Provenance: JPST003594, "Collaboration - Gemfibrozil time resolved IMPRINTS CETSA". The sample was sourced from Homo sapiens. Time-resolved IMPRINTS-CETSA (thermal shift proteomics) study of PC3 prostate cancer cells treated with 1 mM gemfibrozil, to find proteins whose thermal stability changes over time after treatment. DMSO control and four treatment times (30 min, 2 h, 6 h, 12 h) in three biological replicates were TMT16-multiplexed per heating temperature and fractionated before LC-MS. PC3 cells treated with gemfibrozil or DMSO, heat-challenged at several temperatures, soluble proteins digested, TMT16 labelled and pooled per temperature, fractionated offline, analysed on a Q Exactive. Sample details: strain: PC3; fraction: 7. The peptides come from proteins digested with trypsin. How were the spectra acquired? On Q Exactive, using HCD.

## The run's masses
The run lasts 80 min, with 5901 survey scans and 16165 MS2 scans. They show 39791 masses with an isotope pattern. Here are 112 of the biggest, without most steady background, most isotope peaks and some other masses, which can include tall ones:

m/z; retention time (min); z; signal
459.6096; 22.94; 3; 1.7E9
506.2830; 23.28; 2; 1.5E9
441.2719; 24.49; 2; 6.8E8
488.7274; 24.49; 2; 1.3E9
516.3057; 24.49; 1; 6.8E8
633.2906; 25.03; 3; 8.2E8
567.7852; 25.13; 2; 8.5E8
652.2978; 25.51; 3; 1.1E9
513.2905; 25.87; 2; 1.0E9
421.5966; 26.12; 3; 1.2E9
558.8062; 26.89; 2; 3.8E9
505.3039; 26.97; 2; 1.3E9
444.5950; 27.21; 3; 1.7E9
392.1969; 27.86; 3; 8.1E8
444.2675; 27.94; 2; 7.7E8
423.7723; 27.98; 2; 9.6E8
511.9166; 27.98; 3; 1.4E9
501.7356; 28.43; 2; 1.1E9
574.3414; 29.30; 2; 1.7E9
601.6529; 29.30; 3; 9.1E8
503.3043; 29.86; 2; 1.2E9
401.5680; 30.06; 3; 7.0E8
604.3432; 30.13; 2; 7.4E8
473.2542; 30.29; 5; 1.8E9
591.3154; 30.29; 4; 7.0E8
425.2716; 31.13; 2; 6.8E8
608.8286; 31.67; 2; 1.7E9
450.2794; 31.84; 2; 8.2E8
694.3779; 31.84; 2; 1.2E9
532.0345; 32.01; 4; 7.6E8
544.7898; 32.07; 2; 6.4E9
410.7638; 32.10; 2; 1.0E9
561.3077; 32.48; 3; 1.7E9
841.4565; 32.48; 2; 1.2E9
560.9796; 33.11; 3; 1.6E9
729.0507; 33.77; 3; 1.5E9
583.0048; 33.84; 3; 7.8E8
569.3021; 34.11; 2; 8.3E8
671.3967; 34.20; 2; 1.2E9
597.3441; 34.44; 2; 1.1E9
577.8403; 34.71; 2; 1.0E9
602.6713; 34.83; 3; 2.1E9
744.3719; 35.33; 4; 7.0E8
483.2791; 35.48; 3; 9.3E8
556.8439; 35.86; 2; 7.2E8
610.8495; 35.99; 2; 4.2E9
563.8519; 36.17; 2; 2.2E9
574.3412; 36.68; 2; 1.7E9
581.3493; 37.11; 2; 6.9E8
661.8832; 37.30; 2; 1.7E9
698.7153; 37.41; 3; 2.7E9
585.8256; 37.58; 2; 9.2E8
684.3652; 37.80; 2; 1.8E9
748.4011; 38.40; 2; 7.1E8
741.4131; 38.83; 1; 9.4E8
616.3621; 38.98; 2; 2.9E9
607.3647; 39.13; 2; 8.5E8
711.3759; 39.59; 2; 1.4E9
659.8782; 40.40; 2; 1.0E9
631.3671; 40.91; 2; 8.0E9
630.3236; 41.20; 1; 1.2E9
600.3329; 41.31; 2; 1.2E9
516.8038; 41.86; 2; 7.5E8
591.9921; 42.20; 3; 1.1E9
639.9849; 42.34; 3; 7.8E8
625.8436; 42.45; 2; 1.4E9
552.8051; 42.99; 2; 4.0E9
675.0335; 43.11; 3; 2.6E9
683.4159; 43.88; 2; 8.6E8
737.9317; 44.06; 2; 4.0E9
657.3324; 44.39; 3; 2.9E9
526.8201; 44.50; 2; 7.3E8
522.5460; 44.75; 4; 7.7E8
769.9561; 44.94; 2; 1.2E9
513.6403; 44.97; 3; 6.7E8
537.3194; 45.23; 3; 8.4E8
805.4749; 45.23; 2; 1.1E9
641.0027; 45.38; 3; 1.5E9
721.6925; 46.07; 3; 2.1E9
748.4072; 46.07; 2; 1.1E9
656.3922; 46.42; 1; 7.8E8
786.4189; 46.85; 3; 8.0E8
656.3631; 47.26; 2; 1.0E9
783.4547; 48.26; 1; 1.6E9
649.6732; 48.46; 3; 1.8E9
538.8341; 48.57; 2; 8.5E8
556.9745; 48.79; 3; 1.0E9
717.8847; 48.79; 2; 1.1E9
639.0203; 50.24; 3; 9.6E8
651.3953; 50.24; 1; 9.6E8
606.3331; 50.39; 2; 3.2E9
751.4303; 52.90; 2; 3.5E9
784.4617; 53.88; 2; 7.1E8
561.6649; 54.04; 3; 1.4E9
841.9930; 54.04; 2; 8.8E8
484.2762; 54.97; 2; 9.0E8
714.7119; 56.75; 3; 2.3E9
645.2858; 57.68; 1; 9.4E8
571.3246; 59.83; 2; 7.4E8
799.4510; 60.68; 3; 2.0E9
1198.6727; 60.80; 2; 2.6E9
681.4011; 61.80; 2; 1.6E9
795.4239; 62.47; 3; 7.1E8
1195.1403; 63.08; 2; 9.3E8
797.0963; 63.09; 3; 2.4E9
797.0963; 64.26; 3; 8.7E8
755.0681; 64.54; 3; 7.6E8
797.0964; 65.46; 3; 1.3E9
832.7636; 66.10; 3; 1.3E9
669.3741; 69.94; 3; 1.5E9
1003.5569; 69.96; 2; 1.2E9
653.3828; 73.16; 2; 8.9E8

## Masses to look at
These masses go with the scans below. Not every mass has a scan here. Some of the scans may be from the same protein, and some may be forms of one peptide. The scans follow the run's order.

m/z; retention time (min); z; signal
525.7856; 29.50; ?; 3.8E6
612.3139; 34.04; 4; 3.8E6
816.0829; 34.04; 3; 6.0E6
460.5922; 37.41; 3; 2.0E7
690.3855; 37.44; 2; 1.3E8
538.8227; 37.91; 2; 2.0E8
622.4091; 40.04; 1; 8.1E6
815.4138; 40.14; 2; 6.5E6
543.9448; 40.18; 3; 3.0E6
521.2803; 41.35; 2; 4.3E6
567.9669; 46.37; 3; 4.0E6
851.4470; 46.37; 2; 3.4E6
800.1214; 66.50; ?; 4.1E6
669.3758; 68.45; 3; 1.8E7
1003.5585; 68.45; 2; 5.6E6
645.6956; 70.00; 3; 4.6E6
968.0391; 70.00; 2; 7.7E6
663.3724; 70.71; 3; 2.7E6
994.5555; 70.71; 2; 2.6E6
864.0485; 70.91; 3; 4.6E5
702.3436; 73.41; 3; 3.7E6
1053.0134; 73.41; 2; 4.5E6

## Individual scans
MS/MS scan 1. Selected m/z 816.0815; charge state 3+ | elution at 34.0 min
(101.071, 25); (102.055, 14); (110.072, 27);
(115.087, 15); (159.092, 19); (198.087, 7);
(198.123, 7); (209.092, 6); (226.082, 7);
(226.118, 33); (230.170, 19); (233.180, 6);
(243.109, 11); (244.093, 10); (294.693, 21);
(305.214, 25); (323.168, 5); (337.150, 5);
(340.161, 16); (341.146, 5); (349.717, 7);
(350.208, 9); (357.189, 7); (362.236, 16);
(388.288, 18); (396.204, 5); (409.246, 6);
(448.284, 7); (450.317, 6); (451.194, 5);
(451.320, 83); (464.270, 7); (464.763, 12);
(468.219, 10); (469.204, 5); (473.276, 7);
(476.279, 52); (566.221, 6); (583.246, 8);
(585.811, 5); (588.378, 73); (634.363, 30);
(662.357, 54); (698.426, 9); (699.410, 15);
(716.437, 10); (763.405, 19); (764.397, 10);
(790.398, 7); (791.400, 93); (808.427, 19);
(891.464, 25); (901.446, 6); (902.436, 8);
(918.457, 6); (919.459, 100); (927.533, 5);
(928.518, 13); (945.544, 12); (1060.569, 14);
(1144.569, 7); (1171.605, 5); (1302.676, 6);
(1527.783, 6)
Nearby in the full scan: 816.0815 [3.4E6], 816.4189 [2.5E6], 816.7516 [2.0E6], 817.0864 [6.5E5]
ID: (+304.21)-GNWEQPQNQN(+0.98)QTQHK(+304.21)
ID confidence: 0.99
Next best: -
Explained peaks: 451.320: y_1 | 588.378: y_2 | 294.693: y_2++ | 716.437: y_3 | 409.246: y_4++ | 945.544: y_5 | 473.276: y_5++ | 1060.569: y_6 | 1302.676: y_8 | 1527.783: y_10 | 764.397: y_10++ | 362.236: b_1 | 476.279: b_2 | 662.357: b_3 | 791.400: b_4 | 919.459: b_5 | 1144.569: b_7 | 698.426: y_3-H2O | 699.410: y_3-NH3 | 350.208: y_3-NH3++ | 927.533: y_5-H2O | 928.518: y_5-NH3 | 464.270: y_5-H2O++ | 464.763: y_5-NH3++ | 1171.605: y_7-NH3 | 585.811: y_7-H2O++ | 901.446: b_5-H2O | 902.436: b_5-NH3 | 448.284: a_2 | 634.363: a_3 | 763.405: a_4 | 891.464: a_5 | 198.123: internal-QP-CO | 226.118: internal-QP | 243.109: internal-QN | 244.093: internal-QN(+0.98) | 340.161: internal-PQN | 468.219: internal-QPQN | 583.246: internal-PQNQN(+0.98) | 101.071: Imm-Q | 102.055: Imm-E | 110.072: Imm-H | 159.092: Imm-W | 305.214: tag ion

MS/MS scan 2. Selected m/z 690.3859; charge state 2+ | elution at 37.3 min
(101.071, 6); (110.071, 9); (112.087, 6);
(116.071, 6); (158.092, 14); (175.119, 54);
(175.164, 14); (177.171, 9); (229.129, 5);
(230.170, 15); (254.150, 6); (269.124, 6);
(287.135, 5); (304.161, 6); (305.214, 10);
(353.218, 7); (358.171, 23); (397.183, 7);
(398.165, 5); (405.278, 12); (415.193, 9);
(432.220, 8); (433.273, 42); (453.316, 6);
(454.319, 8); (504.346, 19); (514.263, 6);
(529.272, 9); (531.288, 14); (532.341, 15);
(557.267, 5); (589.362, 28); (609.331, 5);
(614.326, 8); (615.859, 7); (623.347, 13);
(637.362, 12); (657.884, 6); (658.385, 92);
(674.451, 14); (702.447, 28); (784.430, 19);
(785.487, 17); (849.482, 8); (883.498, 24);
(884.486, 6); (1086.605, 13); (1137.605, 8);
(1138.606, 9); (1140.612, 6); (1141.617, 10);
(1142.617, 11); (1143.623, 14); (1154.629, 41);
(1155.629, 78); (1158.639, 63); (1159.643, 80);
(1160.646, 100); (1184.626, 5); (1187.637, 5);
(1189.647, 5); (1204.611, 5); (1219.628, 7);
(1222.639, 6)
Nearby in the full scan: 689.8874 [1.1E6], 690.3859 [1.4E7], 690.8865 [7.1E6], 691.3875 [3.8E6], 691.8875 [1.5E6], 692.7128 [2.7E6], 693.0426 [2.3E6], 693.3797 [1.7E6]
ID: (+304.21)-QVGLM(+15.99)VQER
ID confidence: 0.99
Next best: -
Explained peaks: 175.119: y_1 | 304.161: y_2 | 432.220: y_3 | 531.288: y_4 | 433.273: b_1 | 532.341: b_2 | 589.362: b_3 | 702.447: b_4 | 849.482: b_5 | 158.092: y_1-NH3 | 287.135: y_2-NH3 | 415.193: y_3-NH3 | 514.263: y_4-NH3 | 614.326: y_5-CH4SO | 784.430: y_7-CH4SO | 883.498: y_8-CH4SO | 785.487: b_5-CH4SO | 1187.637: b_8-H2O | 405.278: a_1 | 504.346: a_2 | 674.451: a_4 | 658.385: parent-CH4SO++ | 101.071: Imm-Q | 112.087: Imm-R-NH3 | 305.214: tag ion

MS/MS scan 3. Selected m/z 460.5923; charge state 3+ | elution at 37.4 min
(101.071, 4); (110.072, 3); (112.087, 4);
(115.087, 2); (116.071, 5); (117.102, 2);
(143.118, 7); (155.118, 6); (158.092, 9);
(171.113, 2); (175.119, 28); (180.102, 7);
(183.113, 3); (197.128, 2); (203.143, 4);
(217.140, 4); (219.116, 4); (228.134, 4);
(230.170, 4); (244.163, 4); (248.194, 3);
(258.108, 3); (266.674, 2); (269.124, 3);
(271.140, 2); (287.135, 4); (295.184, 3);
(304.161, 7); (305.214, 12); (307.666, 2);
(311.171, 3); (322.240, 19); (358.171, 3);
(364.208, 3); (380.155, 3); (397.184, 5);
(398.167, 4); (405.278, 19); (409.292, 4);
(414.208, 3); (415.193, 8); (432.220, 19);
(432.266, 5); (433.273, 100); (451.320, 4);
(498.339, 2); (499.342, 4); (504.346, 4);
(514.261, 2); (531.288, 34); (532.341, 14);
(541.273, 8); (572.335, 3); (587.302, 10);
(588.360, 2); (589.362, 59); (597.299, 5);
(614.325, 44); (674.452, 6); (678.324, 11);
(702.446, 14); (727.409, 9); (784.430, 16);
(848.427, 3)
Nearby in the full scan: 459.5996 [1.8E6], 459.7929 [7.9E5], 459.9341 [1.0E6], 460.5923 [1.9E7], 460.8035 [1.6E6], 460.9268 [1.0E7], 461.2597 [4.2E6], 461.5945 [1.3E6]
The same neutral mass as scan 2, at another charge and at about the same time. Shared peaks include scan 2's b_1, b_2, b_3, b_4, y_1, y_2, y_3 and y_4.
ID: (+304.21)-QVGLM(+15.99)VQER
ID confidence: 0.99
Next best: -
Explained peaks: 175.119: y_1 | 304.161: y_2 | 432.220: y_3 | 531.288: y_4 | 678.324: y_5 | 848.427: y_7 | 433.273: b_1 | 532.341: b_2 | 589.362: b_3 | 702.446: b_4 | 158.092: y_1-NH3 | 287.135: y_2-NH3 | 414.208: y_3-H2O | 415.193: y_3-NH3 | 514.261: y_4-NH3 | 614.325: y_5-CH4SO | 727.409: y_6-CH4SO | 784.430: y_7-CH4SO | 572.335: b_3-NH3 | 405.278: a_1 | 504.346: a_2 | 674.452: a_4 | 143.118: internal-GL-CO | 171.113: internal-GL | 228.134: internal-VQ | 258.108: internal-QE | 101.071: Imm-Q | 112.087: Imm-R-NH3 | 305.214: tag ion

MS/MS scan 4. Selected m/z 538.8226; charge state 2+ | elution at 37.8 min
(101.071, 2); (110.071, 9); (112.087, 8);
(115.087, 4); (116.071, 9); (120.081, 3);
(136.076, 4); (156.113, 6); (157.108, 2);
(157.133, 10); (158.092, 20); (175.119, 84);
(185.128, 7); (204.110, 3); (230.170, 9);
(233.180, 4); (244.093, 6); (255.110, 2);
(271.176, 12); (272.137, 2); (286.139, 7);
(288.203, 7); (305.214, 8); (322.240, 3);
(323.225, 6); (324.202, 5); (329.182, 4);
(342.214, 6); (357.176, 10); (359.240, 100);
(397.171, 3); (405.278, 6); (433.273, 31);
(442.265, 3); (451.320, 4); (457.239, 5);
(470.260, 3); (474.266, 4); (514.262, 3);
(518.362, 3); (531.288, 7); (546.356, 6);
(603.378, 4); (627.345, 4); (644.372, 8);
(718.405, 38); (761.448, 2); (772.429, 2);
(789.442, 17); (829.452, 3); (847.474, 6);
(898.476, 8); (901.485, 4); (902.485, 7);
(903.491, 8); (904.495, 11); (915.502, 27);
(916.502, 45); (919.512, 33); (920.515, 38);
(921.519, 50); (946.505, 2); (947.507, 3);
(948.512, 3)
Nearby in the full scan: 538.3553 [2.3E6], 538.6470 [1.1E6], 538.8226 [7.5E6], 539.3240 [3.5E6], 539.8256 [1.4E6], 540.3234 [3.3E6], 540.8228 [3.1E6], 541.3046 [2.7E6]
ID: (+304.21)-QIGDALR
ID confidence: 0.98
Next best: -
Explained peaks: 175.119: y_1 | 288.203: y_2 | 359.240: y_3 | 474.266: y_4 | 531.288: y_5 | 644.372: y_6 | 433.273: b_1 | 546.356: b_2 | 603.378: b_3 | 718.405: b_4 | 789.442: b_5 | 157.108: y_1-H2O | 158.092: y_1-NH3 | 271.176: y_2-NH3 | 342.214: y_3-NH3 | 457.239: y_4-NH3 | 514.262: y_5-NH3 | 627.345: y_6-NH3 | 405.278: a_1 | 518.362: a_2 | 761.448: a_5 | 157.133: internal-AL-CO | 185.128: internal-AL | 244.093: internal-GDA | 286.139: internal-IGD | 357.176: internal-IGDA | 101.071: Imm-Q | 112.087: Imm-R-NH3 | 305.214: tag ion

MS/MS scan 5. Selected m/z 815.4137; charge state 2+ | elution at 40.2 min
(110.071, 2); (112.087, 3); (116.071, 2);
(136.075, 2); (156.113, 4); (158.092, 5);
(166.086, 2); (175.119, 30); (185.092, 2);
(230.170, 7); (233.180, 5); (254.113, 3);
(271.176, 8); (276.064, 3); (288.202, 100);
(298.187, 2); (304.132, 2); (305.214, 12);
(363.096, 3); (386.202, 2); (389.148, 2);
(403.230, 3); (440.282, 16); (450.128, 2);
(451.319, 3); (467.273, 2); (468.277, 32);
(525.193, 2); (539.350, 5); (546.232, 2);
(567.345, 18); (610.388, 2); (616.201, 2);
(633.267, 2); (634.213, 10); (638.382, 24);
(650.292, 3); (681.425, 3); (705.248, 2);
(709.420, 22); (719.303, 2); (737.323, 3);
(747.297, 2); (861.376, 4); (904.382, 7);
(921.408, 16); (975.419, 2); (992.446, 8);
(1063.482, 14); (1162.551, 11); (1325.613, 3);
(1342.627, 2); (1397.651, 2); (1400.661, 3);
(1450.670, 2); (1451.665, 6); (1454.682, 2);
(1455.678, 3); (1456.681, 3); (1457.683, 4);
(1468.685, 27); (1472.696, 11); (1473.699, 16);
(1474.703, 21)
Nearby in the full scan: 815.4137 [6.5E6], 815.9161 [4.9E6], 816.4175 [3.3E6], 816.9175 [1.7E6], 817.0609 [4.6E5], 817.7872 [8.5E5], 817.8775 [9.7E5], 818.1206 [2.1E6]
ID: (+304.21)-YVAAPSSSC(+57.02)DLR
ID confidence: 0.99
Next best: -
Explained peaks: 175.119: y_1 | 288.202: y_2 | 403.230: y_3 | 650.292: y_5 | 737.323: y_6 | 921.408: y_8 | 992.446: y_9 | 1063.482: y_10 | 1162.551: y_11 | 468.277: b_1 | 567.345: b_2 | 638.382: b_3 | 709.420: b_4 | 1342.627: b_10 | 158.092: y_1-NH3 | 271.176: y_2-NH3 | 386.202: y_3-NH3 | 546.232: y_4-NH3 | 633.267: y_5-NH3 | 904.382: y_8-NH3 | 975.419: y_9-NH3 | 440.282: a_1 | 539.350: a_2 | 610.388: a_3 | 681.425: a_4 | 185.092: internal-PS | 276.064: internal-C(+57.02)D | 363.096: internal-SC(+57.02)D | 389.148: internal-C(+57.02)DL | 450.128: internal-SSC(+57.02)D | 634.213: internal-PSSSC(+57.02)D | 112.087: Imm-R-NH3 | 136.075: Imm-Y | 305.214: tag ion

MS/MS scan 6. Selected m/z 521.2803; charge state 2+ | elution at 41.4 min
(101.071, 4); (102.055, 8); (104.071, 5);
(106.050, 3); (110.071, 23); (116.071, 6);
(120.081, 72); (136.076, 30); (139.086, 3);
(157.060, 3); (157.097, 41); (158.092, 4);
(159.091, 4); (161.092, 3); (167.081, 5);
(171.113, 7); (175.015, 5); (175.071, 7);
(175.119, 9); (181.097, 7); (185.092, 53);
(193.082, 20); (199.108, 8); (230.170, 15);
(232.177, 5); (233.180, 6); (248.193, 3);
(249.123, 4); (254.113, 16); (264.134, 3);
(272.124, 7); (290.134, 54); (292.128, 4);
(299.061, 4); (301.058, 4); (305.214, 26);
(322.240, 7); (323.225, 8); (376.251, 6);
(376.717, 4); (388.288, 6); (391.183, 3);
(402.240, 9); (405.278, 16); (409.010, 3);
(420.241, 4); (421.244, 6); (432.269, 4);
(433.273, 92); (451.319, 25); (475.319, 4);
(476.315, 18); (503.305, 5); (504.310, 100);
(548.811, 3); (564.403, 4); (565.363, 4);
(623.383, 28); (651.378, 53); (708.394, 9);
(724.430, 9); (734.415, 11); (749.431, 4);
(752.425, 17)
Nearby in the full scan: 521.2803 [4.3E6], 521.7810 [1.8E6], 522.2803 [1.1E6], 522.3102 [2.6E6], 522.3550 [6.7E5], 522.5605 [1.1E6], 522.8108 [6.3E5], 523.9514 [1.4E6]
ID: (+304.21)-QAFTPSS
ID confidence: 0.99
Next best: -
Explained peaks: 106.050: y_1 | 193.082: y_2 | 290.134: y_3 | 391.183: y_4 | 433.273: b_1 | 504.310: b_2 | 651.378: b_3 | 752.425: b_4 | 175.071: y_2-H2O | 272.124: y_3-H2O | 734.415: b_4-H2O | 405.278: a_1 | 476.315: a_2 | 623.383: a_3 | 724.430: a_4 | 157.097: internal-PS-CO | 167.081: internal-PS-H2O | 171.113: internal-TP-CO | 181.097: internal-TP-H2O | 185.092: internal-PS | 199.108: internal-TP | 249.123: internal-FT | 101.071: Imm-Q | 120.081: Imm-F | 305.214: tag ion

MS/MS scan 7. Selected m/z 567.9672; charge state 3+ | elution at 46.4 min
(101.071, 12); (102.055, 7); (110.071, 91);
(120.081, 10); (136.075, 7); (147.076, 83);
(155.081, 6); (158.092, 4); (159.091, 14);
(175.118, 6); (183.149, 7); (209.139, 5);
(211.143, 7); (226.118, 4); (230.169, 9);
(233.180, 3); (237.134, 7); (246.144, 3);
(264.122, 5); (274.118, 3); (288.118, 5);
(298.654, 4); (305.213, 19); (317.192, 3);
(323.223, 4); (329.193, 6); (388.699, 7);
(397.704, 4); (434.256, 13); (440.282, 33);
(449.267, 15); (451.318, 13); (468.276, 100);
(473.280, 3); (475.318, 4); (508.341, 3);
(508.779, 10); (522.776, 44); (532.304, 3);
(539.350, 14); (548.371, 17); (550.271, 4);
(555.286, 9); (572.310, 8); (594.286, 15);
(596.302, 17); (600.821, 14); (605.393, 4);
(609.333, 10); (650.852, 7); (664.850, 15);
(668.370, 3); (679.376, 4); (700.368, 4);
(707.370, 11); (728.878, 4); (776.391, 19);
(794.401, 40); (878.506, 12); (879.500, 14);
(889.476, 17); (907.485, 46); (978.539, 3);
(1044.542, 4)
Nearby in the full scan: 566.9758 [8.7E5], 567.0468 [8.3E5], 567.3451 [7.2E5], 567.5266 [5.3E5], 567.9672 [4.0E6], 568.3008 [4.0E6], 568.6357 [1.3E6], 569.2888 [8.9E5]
ID: (+304.21)-EC(+57.02)ISIHVGQAGVQ
ID confidence: 0.99
Next best: -
Explained peaks: 147.076: y_1 | 246.144: y_2 | 434.256: b_1 | 594.286: b_2 | 707.370: b_3 | 794.401: b_4 | 907.485: b_5 | 1044.542: b_6 | 522.776: b_6++ | 572.310: b_7++ | 600.821: b_8++ | 664.850: b_9++ | 700.368: b_10++ | 728.878: b_11++ | 776.391: b_4-H2O | 889.476: b_5-H2O | 679.376: a_3 | 209.139: internal-HV-CO | 237.134: internal-HV | 101.071: Imm-Q | 102.055: Imm-E | 110.071: Imm-H | 305.213: tag ion

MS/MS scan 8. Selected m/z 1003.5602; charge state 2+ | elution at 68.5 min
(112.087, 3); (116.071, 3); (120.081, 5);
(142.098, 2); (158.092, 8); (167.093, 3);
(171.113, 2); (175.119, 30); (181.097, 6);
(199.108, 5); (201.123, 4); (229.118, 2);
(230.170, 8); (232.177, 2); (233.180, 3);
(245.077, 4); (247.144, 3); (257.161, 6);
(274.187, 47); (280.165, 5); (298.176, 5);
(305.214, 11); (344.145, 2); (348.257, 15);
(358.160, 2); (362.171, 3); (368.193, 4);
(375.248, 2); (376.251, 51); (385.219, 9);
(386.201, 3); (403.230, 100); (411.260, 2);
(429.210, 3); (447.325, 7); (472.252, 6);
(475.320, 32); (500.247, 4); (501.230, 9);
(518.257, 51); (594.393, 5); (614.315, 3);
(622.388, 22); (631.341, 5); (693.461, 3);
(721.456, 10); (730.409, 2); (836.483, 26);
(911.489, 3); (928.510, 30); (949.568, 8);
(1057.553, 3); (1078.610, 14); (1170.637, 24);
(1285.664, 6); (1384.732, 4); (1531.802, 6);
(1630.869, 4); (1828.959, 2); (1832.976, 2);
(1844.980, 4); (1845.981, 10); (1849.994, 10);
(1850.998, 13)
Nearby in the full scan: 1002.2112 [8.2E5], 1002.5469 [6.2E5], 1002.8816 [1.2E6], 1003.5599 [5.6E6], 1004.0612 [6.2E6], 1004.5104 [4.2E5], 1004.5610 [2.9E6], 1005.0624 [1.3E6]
ID: (+304.21)-AVFVDLEPTVIDEVR
ID confidence: 0.99
Next best: -
Explained peaks: 175.119: y_1 | 274.187: y_2 | 403.230: y_3 | 518.257: y_4 | 631.341: y_5 | 730.409: y_6 | 928.510: y_8 | 1057.553: y_9 | 1170.637: y_10 | 1285.664: y_11 | 1384.732: y_12 | 1531.802: y_13 | 1630.869: y_14 | 376.251: b_1 | 475.320: b_2 | 622.388: b_3 | 721.456: b_4 | 836.483: b_5 | 949.568: b_6 | 1078.610: b_7 | 158.092: y_1-NH3 | 257.161: y_2-NH3 | 385.219: y_3-H2O | 386.201: y_3-NH3 | 500.247: y_4-H2O | 501.230: y_4-NH3 | 614.315: y_5-NH3 | 911.489: y_8-NH3 | 348.257: a_1 | 447.325: a_2 | 594.393: a_3 | 693.461: a_4 | 171.113: internal-PT-CO | 181.097: internal-PT-H2O | 199.108: internal-PT | 201.123: internal-TV | 229.118: internal-DL | 245.077: internal-DE | 247.144: internal-VF | 280.165: internal-PTV-H2O | 298.176: internal-PTV | 344.145: internal-DEV | 358.160: internal-DLE | 362.171: internal-FVD | 411.260: internal-PTVI | 112.087: Imm-R-NH3 | 120.081: Imm-F | 305.214: tag ion

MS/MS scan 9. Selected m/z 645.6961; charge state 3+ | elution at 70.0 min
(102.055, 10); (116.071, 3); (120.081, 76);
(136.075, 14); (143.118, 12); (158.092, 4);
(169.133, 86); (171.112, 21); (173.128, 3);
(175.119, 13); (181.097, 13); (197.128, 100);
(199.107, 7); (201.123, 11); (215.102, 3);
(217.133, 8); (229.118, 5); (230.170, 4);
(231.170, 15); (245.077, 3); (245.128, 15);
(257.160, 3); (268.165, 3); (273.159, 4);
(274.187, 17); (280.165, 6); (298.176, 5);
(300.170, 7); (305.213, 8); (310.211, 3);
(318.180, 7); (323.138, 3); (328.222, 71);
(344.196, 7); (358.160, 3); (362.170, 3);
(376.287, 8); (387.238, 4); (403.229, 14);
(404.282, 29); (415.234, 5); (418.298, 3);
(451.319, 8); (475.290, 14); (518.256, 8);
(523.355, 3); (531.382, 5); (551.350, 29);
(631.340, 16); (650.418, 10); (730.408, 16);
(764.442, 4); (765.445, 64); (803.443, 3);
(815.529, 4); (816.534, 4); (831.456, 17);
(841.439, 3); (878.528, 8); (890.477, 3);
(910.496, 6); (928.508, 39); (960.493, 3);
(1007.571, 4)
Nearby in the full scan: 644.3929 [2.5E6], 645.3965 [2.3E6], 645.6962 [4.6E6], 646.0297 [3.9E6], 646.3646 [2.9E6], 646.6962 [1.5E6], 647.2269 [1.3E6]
Relative to scan 8, this peptide measures about 71.04 Da lighter. Recurring here: scan 8's y_1, y_2, y_3, y_4, y_5, y_6 and y_8. Moved by the same mass: that scan's b_2 to 404.282 (b_1 here), b_3 to 551.350 (b_2 here), b_4 to 650.418 (b_3 here), b_5 to 765.445 (b_4 here), b_6 to 878.528 (b_5 here).
ID: (+304.21)-VFVDLEPTVIDEVR
ID confidence: 0.99
Next best: -
Explained peaks: 175.119: y_1 | 274.187: y_2 | 403.229: y_3 | 518.256: y_4 | 631.340: y_5 | 730.408: y_6 | 831.456: y_7 | 928.508: y_8 | 404.282: b_1 | 551.350: b_2 | 650.418: b_3 | 765.445: b_4 | 878.528: b_5 | 1007.571: b_6 | 158.092: y_1-NH3 | 257.160: y_2-NH3 | 910.496: y_8-H2O | 376.287: a_1 | 523.355: a_2 | 171.112: internal-PT-CO | 173.128: internal-TV-CO | 181.097: internal-PT-H2O | 199.107: internal-PT | 201.123: internal-TV | 215.102: internal-VD | 229.118: internal-DL | 245.077: internal-DE | 280.165: internal-PTV-H2O | 298.176: internal-PTV | 358.160: internal-DLE | 362.170: internal-FVD | 102.055: Imm-E | 120.081: Imm-F | 305.213: tag ion

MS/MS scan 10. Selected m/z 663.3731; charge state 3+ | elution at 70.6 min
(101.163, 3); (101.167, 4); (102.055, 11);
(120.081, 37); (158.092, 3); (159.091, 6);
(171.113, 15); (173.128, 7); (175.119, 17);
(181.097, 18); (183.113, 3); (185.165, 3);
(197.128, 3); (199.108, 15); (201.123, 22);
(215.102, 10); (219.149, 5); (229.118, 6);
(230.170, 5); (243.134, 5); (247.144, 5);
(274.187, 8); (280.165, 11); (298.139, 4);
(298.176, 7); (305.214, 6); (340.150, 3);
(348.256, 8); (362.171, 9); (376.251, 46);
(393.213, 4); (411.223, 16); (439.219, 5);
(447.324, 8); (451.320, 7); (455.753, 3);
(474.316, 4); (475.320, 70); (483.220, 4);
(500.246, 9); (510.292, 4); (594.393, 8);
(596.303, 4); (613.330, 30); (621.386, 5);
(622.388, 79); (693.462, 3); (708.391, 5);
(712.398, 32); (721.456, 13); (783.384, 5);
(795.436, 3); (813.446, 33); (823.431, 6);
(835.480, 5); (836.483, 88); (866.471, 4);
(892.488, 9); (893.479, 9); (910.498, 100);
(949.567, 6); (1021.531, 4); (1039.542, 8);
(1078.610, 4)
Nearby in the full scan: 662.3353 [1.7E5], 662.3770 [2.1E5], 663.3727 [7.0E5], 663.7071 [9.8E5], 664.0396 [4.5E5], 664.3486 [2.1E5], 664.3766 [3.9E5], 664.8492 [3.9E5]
Against scan 8, the neutral mass is about 18.01 Da lighter. Shared peaks include scan 8's b_2, b_3, b_4, b_5, b_6, b_7, y_1 and y_2. Moved by the same mass: that scan's y_4 to 500.246, y_5 to 613.330, y_6 to 712.398, y_8 to 910.498, y_9 to 1039.542.
ID: (+304.21)-AVFVDLEPTVID(-18.01)EVR
ID confidence: 0.80
Next best: (+304.21)-AVFVDLEPTVIDE(-18.01)VR (confidence 0.10)
The doubt is over which residue is modified.
Explained peaks for the leading candidate: 175.119: y_1 | 274.187: y_2 | 500.246: y_4 | 613.330: y_5 | 712.398: y_6 | 813.446: y_7 | 910.498: y_8 | 455.753: y_8++ | 1039.542: y_9 | 376.251: b_1 | 475.320: b_2 | 622.388: b_3 | 721.456: b_4 | 836.483: b_5 | 949.567: b_6 | 1078.610: b_7 | 158.092: y_1-NH3 | 483.220: y_4-NH3 | 596.303: y_5-NH3 | 795.436: y_7-H2O | 892.488: y_8-H2O | 893.479: y_8-NH3 | 1021.531: y_9-H2O | 348.256: a_1 | 447.324: a_2 | 594.393: a_3 | 693.462: a_4 | 171.113: internal-PT-CO | 173.128: internal-TV-CO | 181.097: internal-PT-H2O | 183.113: internal-TV-H2O | 199.108: internal-PT | 201.123: internal-TV | 215.102: internal-VD | 219.149: internal-VF-CO | 229.118: internal-DL | 243.134: internal-LE | 247.144: internal-VF | 280.165: internal-PTV-H2O | 298.176: internal-PTV | 340.150: internal-ID(-18.01)E | 362.171: internal-FVD | 411.223: internal-TVID(-18.01) | 439.219: internal-VID(-18.01)E | 102.055: Imm-E | 120.081: Imm-F | 305.214: tag ion

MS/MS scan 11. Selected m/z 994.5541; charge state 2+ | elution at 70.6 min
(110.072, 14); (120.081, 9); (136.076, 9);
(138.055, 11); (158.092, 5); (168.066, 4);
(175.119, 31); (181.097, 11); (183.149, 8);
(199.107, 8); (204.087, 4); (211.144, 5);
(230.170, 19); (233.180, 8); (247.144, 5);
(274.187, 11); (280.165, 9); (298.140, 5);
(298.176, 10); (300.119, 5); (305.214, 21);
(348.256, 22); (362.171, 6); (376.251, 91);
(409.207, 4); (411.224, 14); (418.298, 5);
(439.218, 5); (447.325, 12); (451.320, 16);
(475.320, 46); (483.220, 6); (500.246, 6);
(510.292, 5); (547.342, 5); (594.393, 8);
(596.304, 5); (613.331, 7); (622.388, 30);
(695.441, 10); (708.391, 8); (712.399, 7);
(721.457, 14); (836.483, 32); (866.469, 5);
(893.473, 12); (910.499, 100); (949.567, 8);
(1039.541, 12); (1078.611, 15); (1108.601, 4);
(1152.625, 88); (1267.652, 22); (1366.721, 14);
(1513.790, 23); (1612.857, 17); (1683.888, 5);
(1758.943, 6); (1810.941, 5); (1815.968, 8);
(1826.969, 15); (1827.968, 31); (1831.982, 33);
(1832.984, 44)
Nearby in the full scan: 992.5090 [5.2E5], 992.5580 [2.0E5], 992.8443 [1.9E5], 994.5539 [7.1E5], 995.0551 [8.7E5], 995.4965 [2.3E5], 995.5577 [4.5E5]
Against scan 8, the neutral mass is about 18.01 Da lighter. The peaks in common include that scan's b_2, b_3, b_4, b_5, b_6, b_7, y_1 and y_2. Moved by the same mass: scan 8's y_4 to 500.246, y_5 to 613.331, y_6 to 712.399, y_8 to 910.499, y_9 to 1039.541.
ID: (+304.21)-AVFVDLEPTVID(-18.01)EVR
ID confidence: 0.80
Next best: (+304.21)-AVFVDLEPTVIDE(-18.01)VR (confidence 0.10)
The doubt is over which residue is modified.
Explained peaks for the leading candidate: 175.119: y_1 | 274.187: y_2 | 500.246: y_4 | 613.331: y_5 | 712.399: y_6 | 910.499: y_8 | 1039.541: y_9 | 1152.625: y_10 | 1267.652: y_11 | 1366.721: y_12 | 1513.790: y_13 | 1612.857: y_14 | 376.251: b_1 | 475.320: b_2 | 622.388: b_3 | 721.457: b_4 | 836.483: b_5 | 949.567: b_6 | 1078.611: b_7 | 158.092: y_1-NH3 | 483.220: y_4-NH3 | 596.304: y_5-NH3 | 893.473: y_8-NH3 | 348.256: a_1 | 447.325: a_2 | 594.393: a_3 | 181.097: internal-PT-H2O | 199.107: internal-PT | 247.144: internal-VF | 280.165: internal-PTV-H2O | 298.176: internal-PTV | 362.171: internal-FVD | 411.224: internal-TVID(-18.01) | 439.218: internal-VID(-18.01)E | 120.081: Imm-F | 305.214: tag ion

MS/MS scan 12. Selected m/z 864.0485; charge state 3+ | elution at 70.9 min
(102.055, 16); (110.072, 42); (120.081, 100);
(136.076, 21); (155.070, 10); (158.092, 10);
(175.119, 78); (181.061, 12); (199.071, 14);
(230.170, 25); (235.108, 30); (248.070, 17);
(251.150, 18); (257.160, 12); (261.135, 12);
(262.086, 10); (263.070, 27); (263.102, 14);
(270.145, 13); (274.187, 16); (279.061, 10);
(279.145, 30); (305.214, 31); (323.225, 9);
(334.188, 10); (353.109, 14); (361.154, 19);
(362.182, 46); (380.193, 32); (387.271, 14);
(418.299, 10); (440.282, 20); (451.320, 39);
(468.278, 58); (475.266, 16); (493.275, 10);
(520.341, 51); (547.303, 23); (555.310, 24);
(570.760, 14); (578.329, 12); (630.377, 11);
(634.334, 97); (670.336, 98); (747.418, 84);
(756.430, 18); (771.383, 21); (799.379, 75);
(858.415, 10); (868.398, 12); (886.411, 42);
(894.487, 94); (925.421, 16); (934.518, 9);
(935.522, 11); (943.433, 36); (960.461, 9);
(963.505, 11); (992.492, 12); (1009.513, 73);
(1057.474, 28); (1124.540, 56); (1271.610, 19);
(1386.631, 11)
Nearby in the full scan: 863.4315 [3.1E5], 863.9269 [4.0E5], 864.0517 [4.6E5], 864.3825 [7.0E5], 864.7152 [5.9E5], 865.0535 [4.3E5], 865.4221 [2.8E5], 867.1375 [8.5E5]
ID: (+304.21)-YSDESGNM(+15.99)DFDN(+0.98)FISC(+57.02)LVR
ID confidence: 0.99
Next best: -
Explained peaks: 175.119: y_1 | 274.187: y_2 | 387.271: y_3 | 547.303: y_4 | 634.334: y_5 | 747.418: y_6 | 894.487: y_7 | 1009.513: y_8 | 1124.540: y_9 | 1271.610: y_10 | 1386.631: y_11 | 468.278: b_1 | 555.310: b_2 | 670.336: b_3 | 799.379: b_4 | 886.411: b_5 | 943.433: b_6 | 1057.474: b_7 | 158.092: y_1-NH3 | 257.160: y_2-NH3 | 992.492: y_8-NH3 | 868.398: b_5-H2O | 925.421: b_6-H2O | 440.282: a_1 | 771.383: a_4 | 858.415: a_5 | 235.108: internal-DF-CO | 248.070: internal-SC(+57.02) | 262.086: internal-NM(+15.99) | 263.070: internal-M(+15.99)D | 263.102: internal-DF | 361.154: internal-ISC(+57.02) | 102.055: Imm-E | 120.081: Imm-F | 136.076: Imm-Y | 305.214: tag ion

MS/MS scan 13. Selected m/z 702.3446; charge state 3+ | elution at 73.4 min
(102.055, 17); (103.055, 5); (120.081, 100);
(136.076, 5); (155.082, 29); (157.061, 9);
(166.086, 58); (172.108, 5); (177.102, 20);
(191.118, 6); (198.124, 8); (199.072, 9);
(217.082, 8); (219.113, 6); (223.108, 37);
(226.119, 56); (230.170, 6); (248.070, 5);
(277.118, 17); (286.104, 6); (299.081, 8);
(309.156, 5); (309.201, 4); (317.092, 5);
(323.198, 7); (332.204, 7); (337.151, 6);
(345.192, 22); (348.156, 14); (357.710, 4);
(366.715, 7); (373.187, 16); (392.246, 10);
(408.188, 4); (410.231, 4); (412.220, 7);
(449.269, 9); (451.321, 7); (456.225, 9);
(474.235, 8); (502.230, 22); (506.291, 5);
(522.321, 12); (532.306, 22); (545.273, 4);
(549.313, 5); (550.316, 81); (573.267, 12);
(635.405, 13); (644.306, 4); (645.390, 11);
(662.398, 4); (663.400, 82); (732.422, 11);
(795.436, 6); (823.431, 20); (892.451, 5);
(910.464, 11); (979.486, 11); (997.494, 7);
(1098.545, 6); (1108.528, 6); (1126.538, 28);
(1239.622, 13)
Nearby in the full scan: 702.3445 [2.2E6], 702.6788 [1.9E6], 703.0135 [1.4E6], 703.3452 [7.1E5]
ID: (+304.21)-SGTIC(+57.02)SSELPGAFEAAGF
ID confidence: 0.99
Next best: -
Explained peaks: 166.086: y_1 | 223.108: y_2 | 979.486: y_10 | 1108.528: y_11 | 392.246: b_1 | 449.269: b_2 | 550.316: b_3 | 663.400: b_4 | 823.431: b_5 | 910.464: b_6 | 997.494: b_7 | 1126.538: b_8 | 1239.622: b_9 | 532.306: b_3-H2O | 645.390: b_4-H2O | 892.451: b_6-H2O | 522.321: a_3 | 635.405: a_4 | 795.436: a_5 | 1098.545: a_8 | 155.082: internal-PG | 191.118: internal-AF-CO | 199.072: internal-SE-H2O | 217.082: internal-SE | 219.113: internal-AF | 226.119: internal-PGA | 248.070: internal-C(+57.02)S | 277.118: internal-FE | 348.156: internal-AFE | 373.187: internal-PGAF | 502.230: internal-PGAFE | 573.267: internal-PGAFEA | 102.055: Imm-E | 120.081: Imm-F

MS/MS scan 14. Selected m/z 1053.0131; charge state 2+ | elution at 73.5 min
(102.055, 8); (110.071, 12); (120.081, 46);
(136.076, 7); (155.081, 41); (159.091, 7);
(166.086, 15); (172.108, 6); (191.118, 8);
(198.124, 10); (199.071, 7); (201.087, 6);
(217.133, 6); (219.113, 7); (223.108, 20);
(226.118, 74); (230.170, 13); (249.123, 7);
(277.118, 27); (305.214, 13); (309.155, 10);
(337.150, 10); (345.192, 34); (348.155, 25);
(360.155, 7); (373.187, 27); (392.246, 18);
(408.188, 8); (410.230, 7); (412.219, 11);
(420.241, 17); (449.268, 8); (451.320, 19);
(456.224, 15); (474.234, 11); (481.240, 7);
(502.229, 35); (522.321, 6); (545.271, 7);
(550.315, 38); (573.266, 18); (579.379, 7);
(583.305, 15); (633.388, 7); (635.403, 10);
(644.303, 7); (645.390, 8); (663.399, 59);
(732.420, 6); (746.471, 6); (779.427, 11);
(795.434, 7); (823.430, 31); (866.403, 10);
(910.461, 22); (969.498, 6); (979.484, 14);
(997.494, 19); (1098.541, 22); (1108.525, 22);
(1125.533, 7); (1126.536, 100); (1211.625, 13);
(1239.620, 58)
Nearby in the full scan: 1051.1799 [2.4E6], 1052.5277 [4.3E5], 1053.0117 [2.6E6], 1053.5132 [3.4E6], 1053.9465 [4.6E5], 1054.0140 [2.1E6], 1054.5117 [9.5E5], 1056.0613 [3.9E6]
The same neutral mass as scan 13, at another charge and at about the same time. Shared peaks include scan 13's b_6, b_7, b_8, b_9, y_1, y_2, y_10 and y_11.
ID: (+304.21)-SGTIC(+57.02)SSELPGAFEAAGF
ID confidence: 0.99
Next best: -
Explained peaks: 166.086: y_1 | 223.108: y_2 | 866.403: y_9 | 979.484: y_10 | 1108.525: y_11 | 392.246: b_1 | 449.268: b_2 | 550.315: b_3 | 663.399: b_4 | 823.430: b_5 | 910.461: b_6 | 997.494: b_7 | 1126.536: b_8 | 1239.620: b_9 | 645.390: b_4-H2O | 522.321: a_3 | 635.403: a_4 | 795.434: a_5 | 969.498: a_7 | 1098.541: a_8 | 1211.625: a_9 | 155.081: internal-PG | 191.118: internal-AF-CO | 201.087: internal-EA | 219.113: internal-AF | 226.118: internal-PGA | 249.123: internal-FE-CO | 277.118: internal-FE | 348.155: internal-AFE | 373.187: internal-PGAF | 502.229: internal-PGAFE | 573.266: internal-PGAFEA | 102.055: Imm-E | 120.081: Imm-F | 305.214: tag ion

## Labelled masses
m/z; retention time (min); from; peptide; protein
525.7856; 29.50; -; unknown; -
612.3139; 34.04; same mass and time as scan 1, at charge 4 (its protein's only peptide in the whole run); (+304.21)-GNWEQPQNQN(+0.98)QTQHK(+304.21); UBAP2L (rests on one peptide)
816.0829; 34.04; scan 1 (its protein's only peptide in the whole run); (+304.21)-GNWEQPQNQN(+0.98)QTQHK(+304.21); UBAP2L (rests on one peptide)
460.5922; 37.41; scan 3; (+304.21)-QVGLM(+15.99)VQER; ALDH7A1
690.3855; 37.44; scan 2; (+304.21)-QVGLM(+15.99)VQER; ALDH7A1
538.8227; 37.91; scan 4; (+304.21)-QIGDALR; ALDH7A1 (or a close relative)
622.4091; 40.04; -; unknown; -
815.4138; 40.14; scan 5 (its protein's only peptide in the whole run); (+304.21)-YVAAPSSSC(+57.02)DLR; MRI1 (rests on one peptide)
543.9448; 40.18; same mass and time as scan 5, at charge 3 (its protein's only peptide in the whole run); (+304.21)-YVAAPSSSC(+57.02)DLR; MRI1 (rests on one peptide)
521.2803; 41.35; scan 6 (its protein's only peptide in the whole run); (+304.21)-QAFTPSS; UBAP2L (rests on one peptide)
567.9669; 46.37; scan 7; (+304.21)-EC(+57.02)ISIHVGQAGVQ; TUBA1B (or a close relative)
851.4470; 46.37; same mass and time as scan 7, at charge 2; (+304.21)-EC(+57.02)ISIHVGQAGVQ; TUBA1B (or a close relative)
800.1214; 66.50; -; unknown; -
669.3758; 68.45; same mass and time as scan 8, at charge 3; (+304.21)-AVFVDLEPTVIDEVR; TUBA1B (or a close relative)
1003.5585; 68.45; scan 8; (+304.21)-AVFVDLEPTVIDEVR; TUBA1B (or a close relative)
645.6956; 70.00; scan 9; (+304.21)-VFVDLEPTVIDEVR; TUBA1B (or a close relative)
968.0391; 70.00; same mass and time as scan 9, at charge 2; (+304.21)-VFVDLEPTVIDEVR; TUBA1B (or a close relative)
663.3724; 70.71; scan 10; (+304.21)-AVFVDLEPTVID(-18.01)EVR (site uncertain); TUBA1B (or a close relative)
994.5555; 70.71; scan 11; (+304.21)-AVFVDLEPTVID(-18.01)EVR (site uncertain); TUBA1B (or a close relative)
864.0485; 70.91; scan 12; (+304.21)-YSDESGNM(+15.99)DFDN(+0.98)FISC(+57.02)LVR; CAPNS1
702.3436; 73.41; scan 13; (+304.21)-SGTIC(+57.02)SSELPGAFEAAGF; CAPNS1
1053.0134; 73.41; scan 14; (+304.21)-SGTIC(+57.02)SSELPGAFEAAGF; CAPNS1

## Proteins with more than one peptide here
- Scans 1 and 6: 2 peptides of Ubiquitin-associated protein 2-like (UBAP2L, Q14157). These scans cover residues 12-26 and 422-428 of its 1087 residues.
- Scans 2, 3 and 4: 2 peptides of Alpha-aminoadipic semialdehyde dehydrogenase (ALDH7A1, P49419). These scans cover residues 116-122 and 281-289 of its 539 residues. 1 of the peptides could also come from a close relative.
- Scans 7, 8, 9, 10 and 11: 3 peptides of Tubulin alpha-1B chain (TUBA1B, P68363). These scans cover residues 3-15 and 65-79 of its 451 residues. Each could also come from a close relative.
- Scans 12, 13 and 14: 2 peptides of Calpain small subunit 1 (CAPNS1, P04632). These scans cover residues 186-203 and 217-235 of its 268 residues.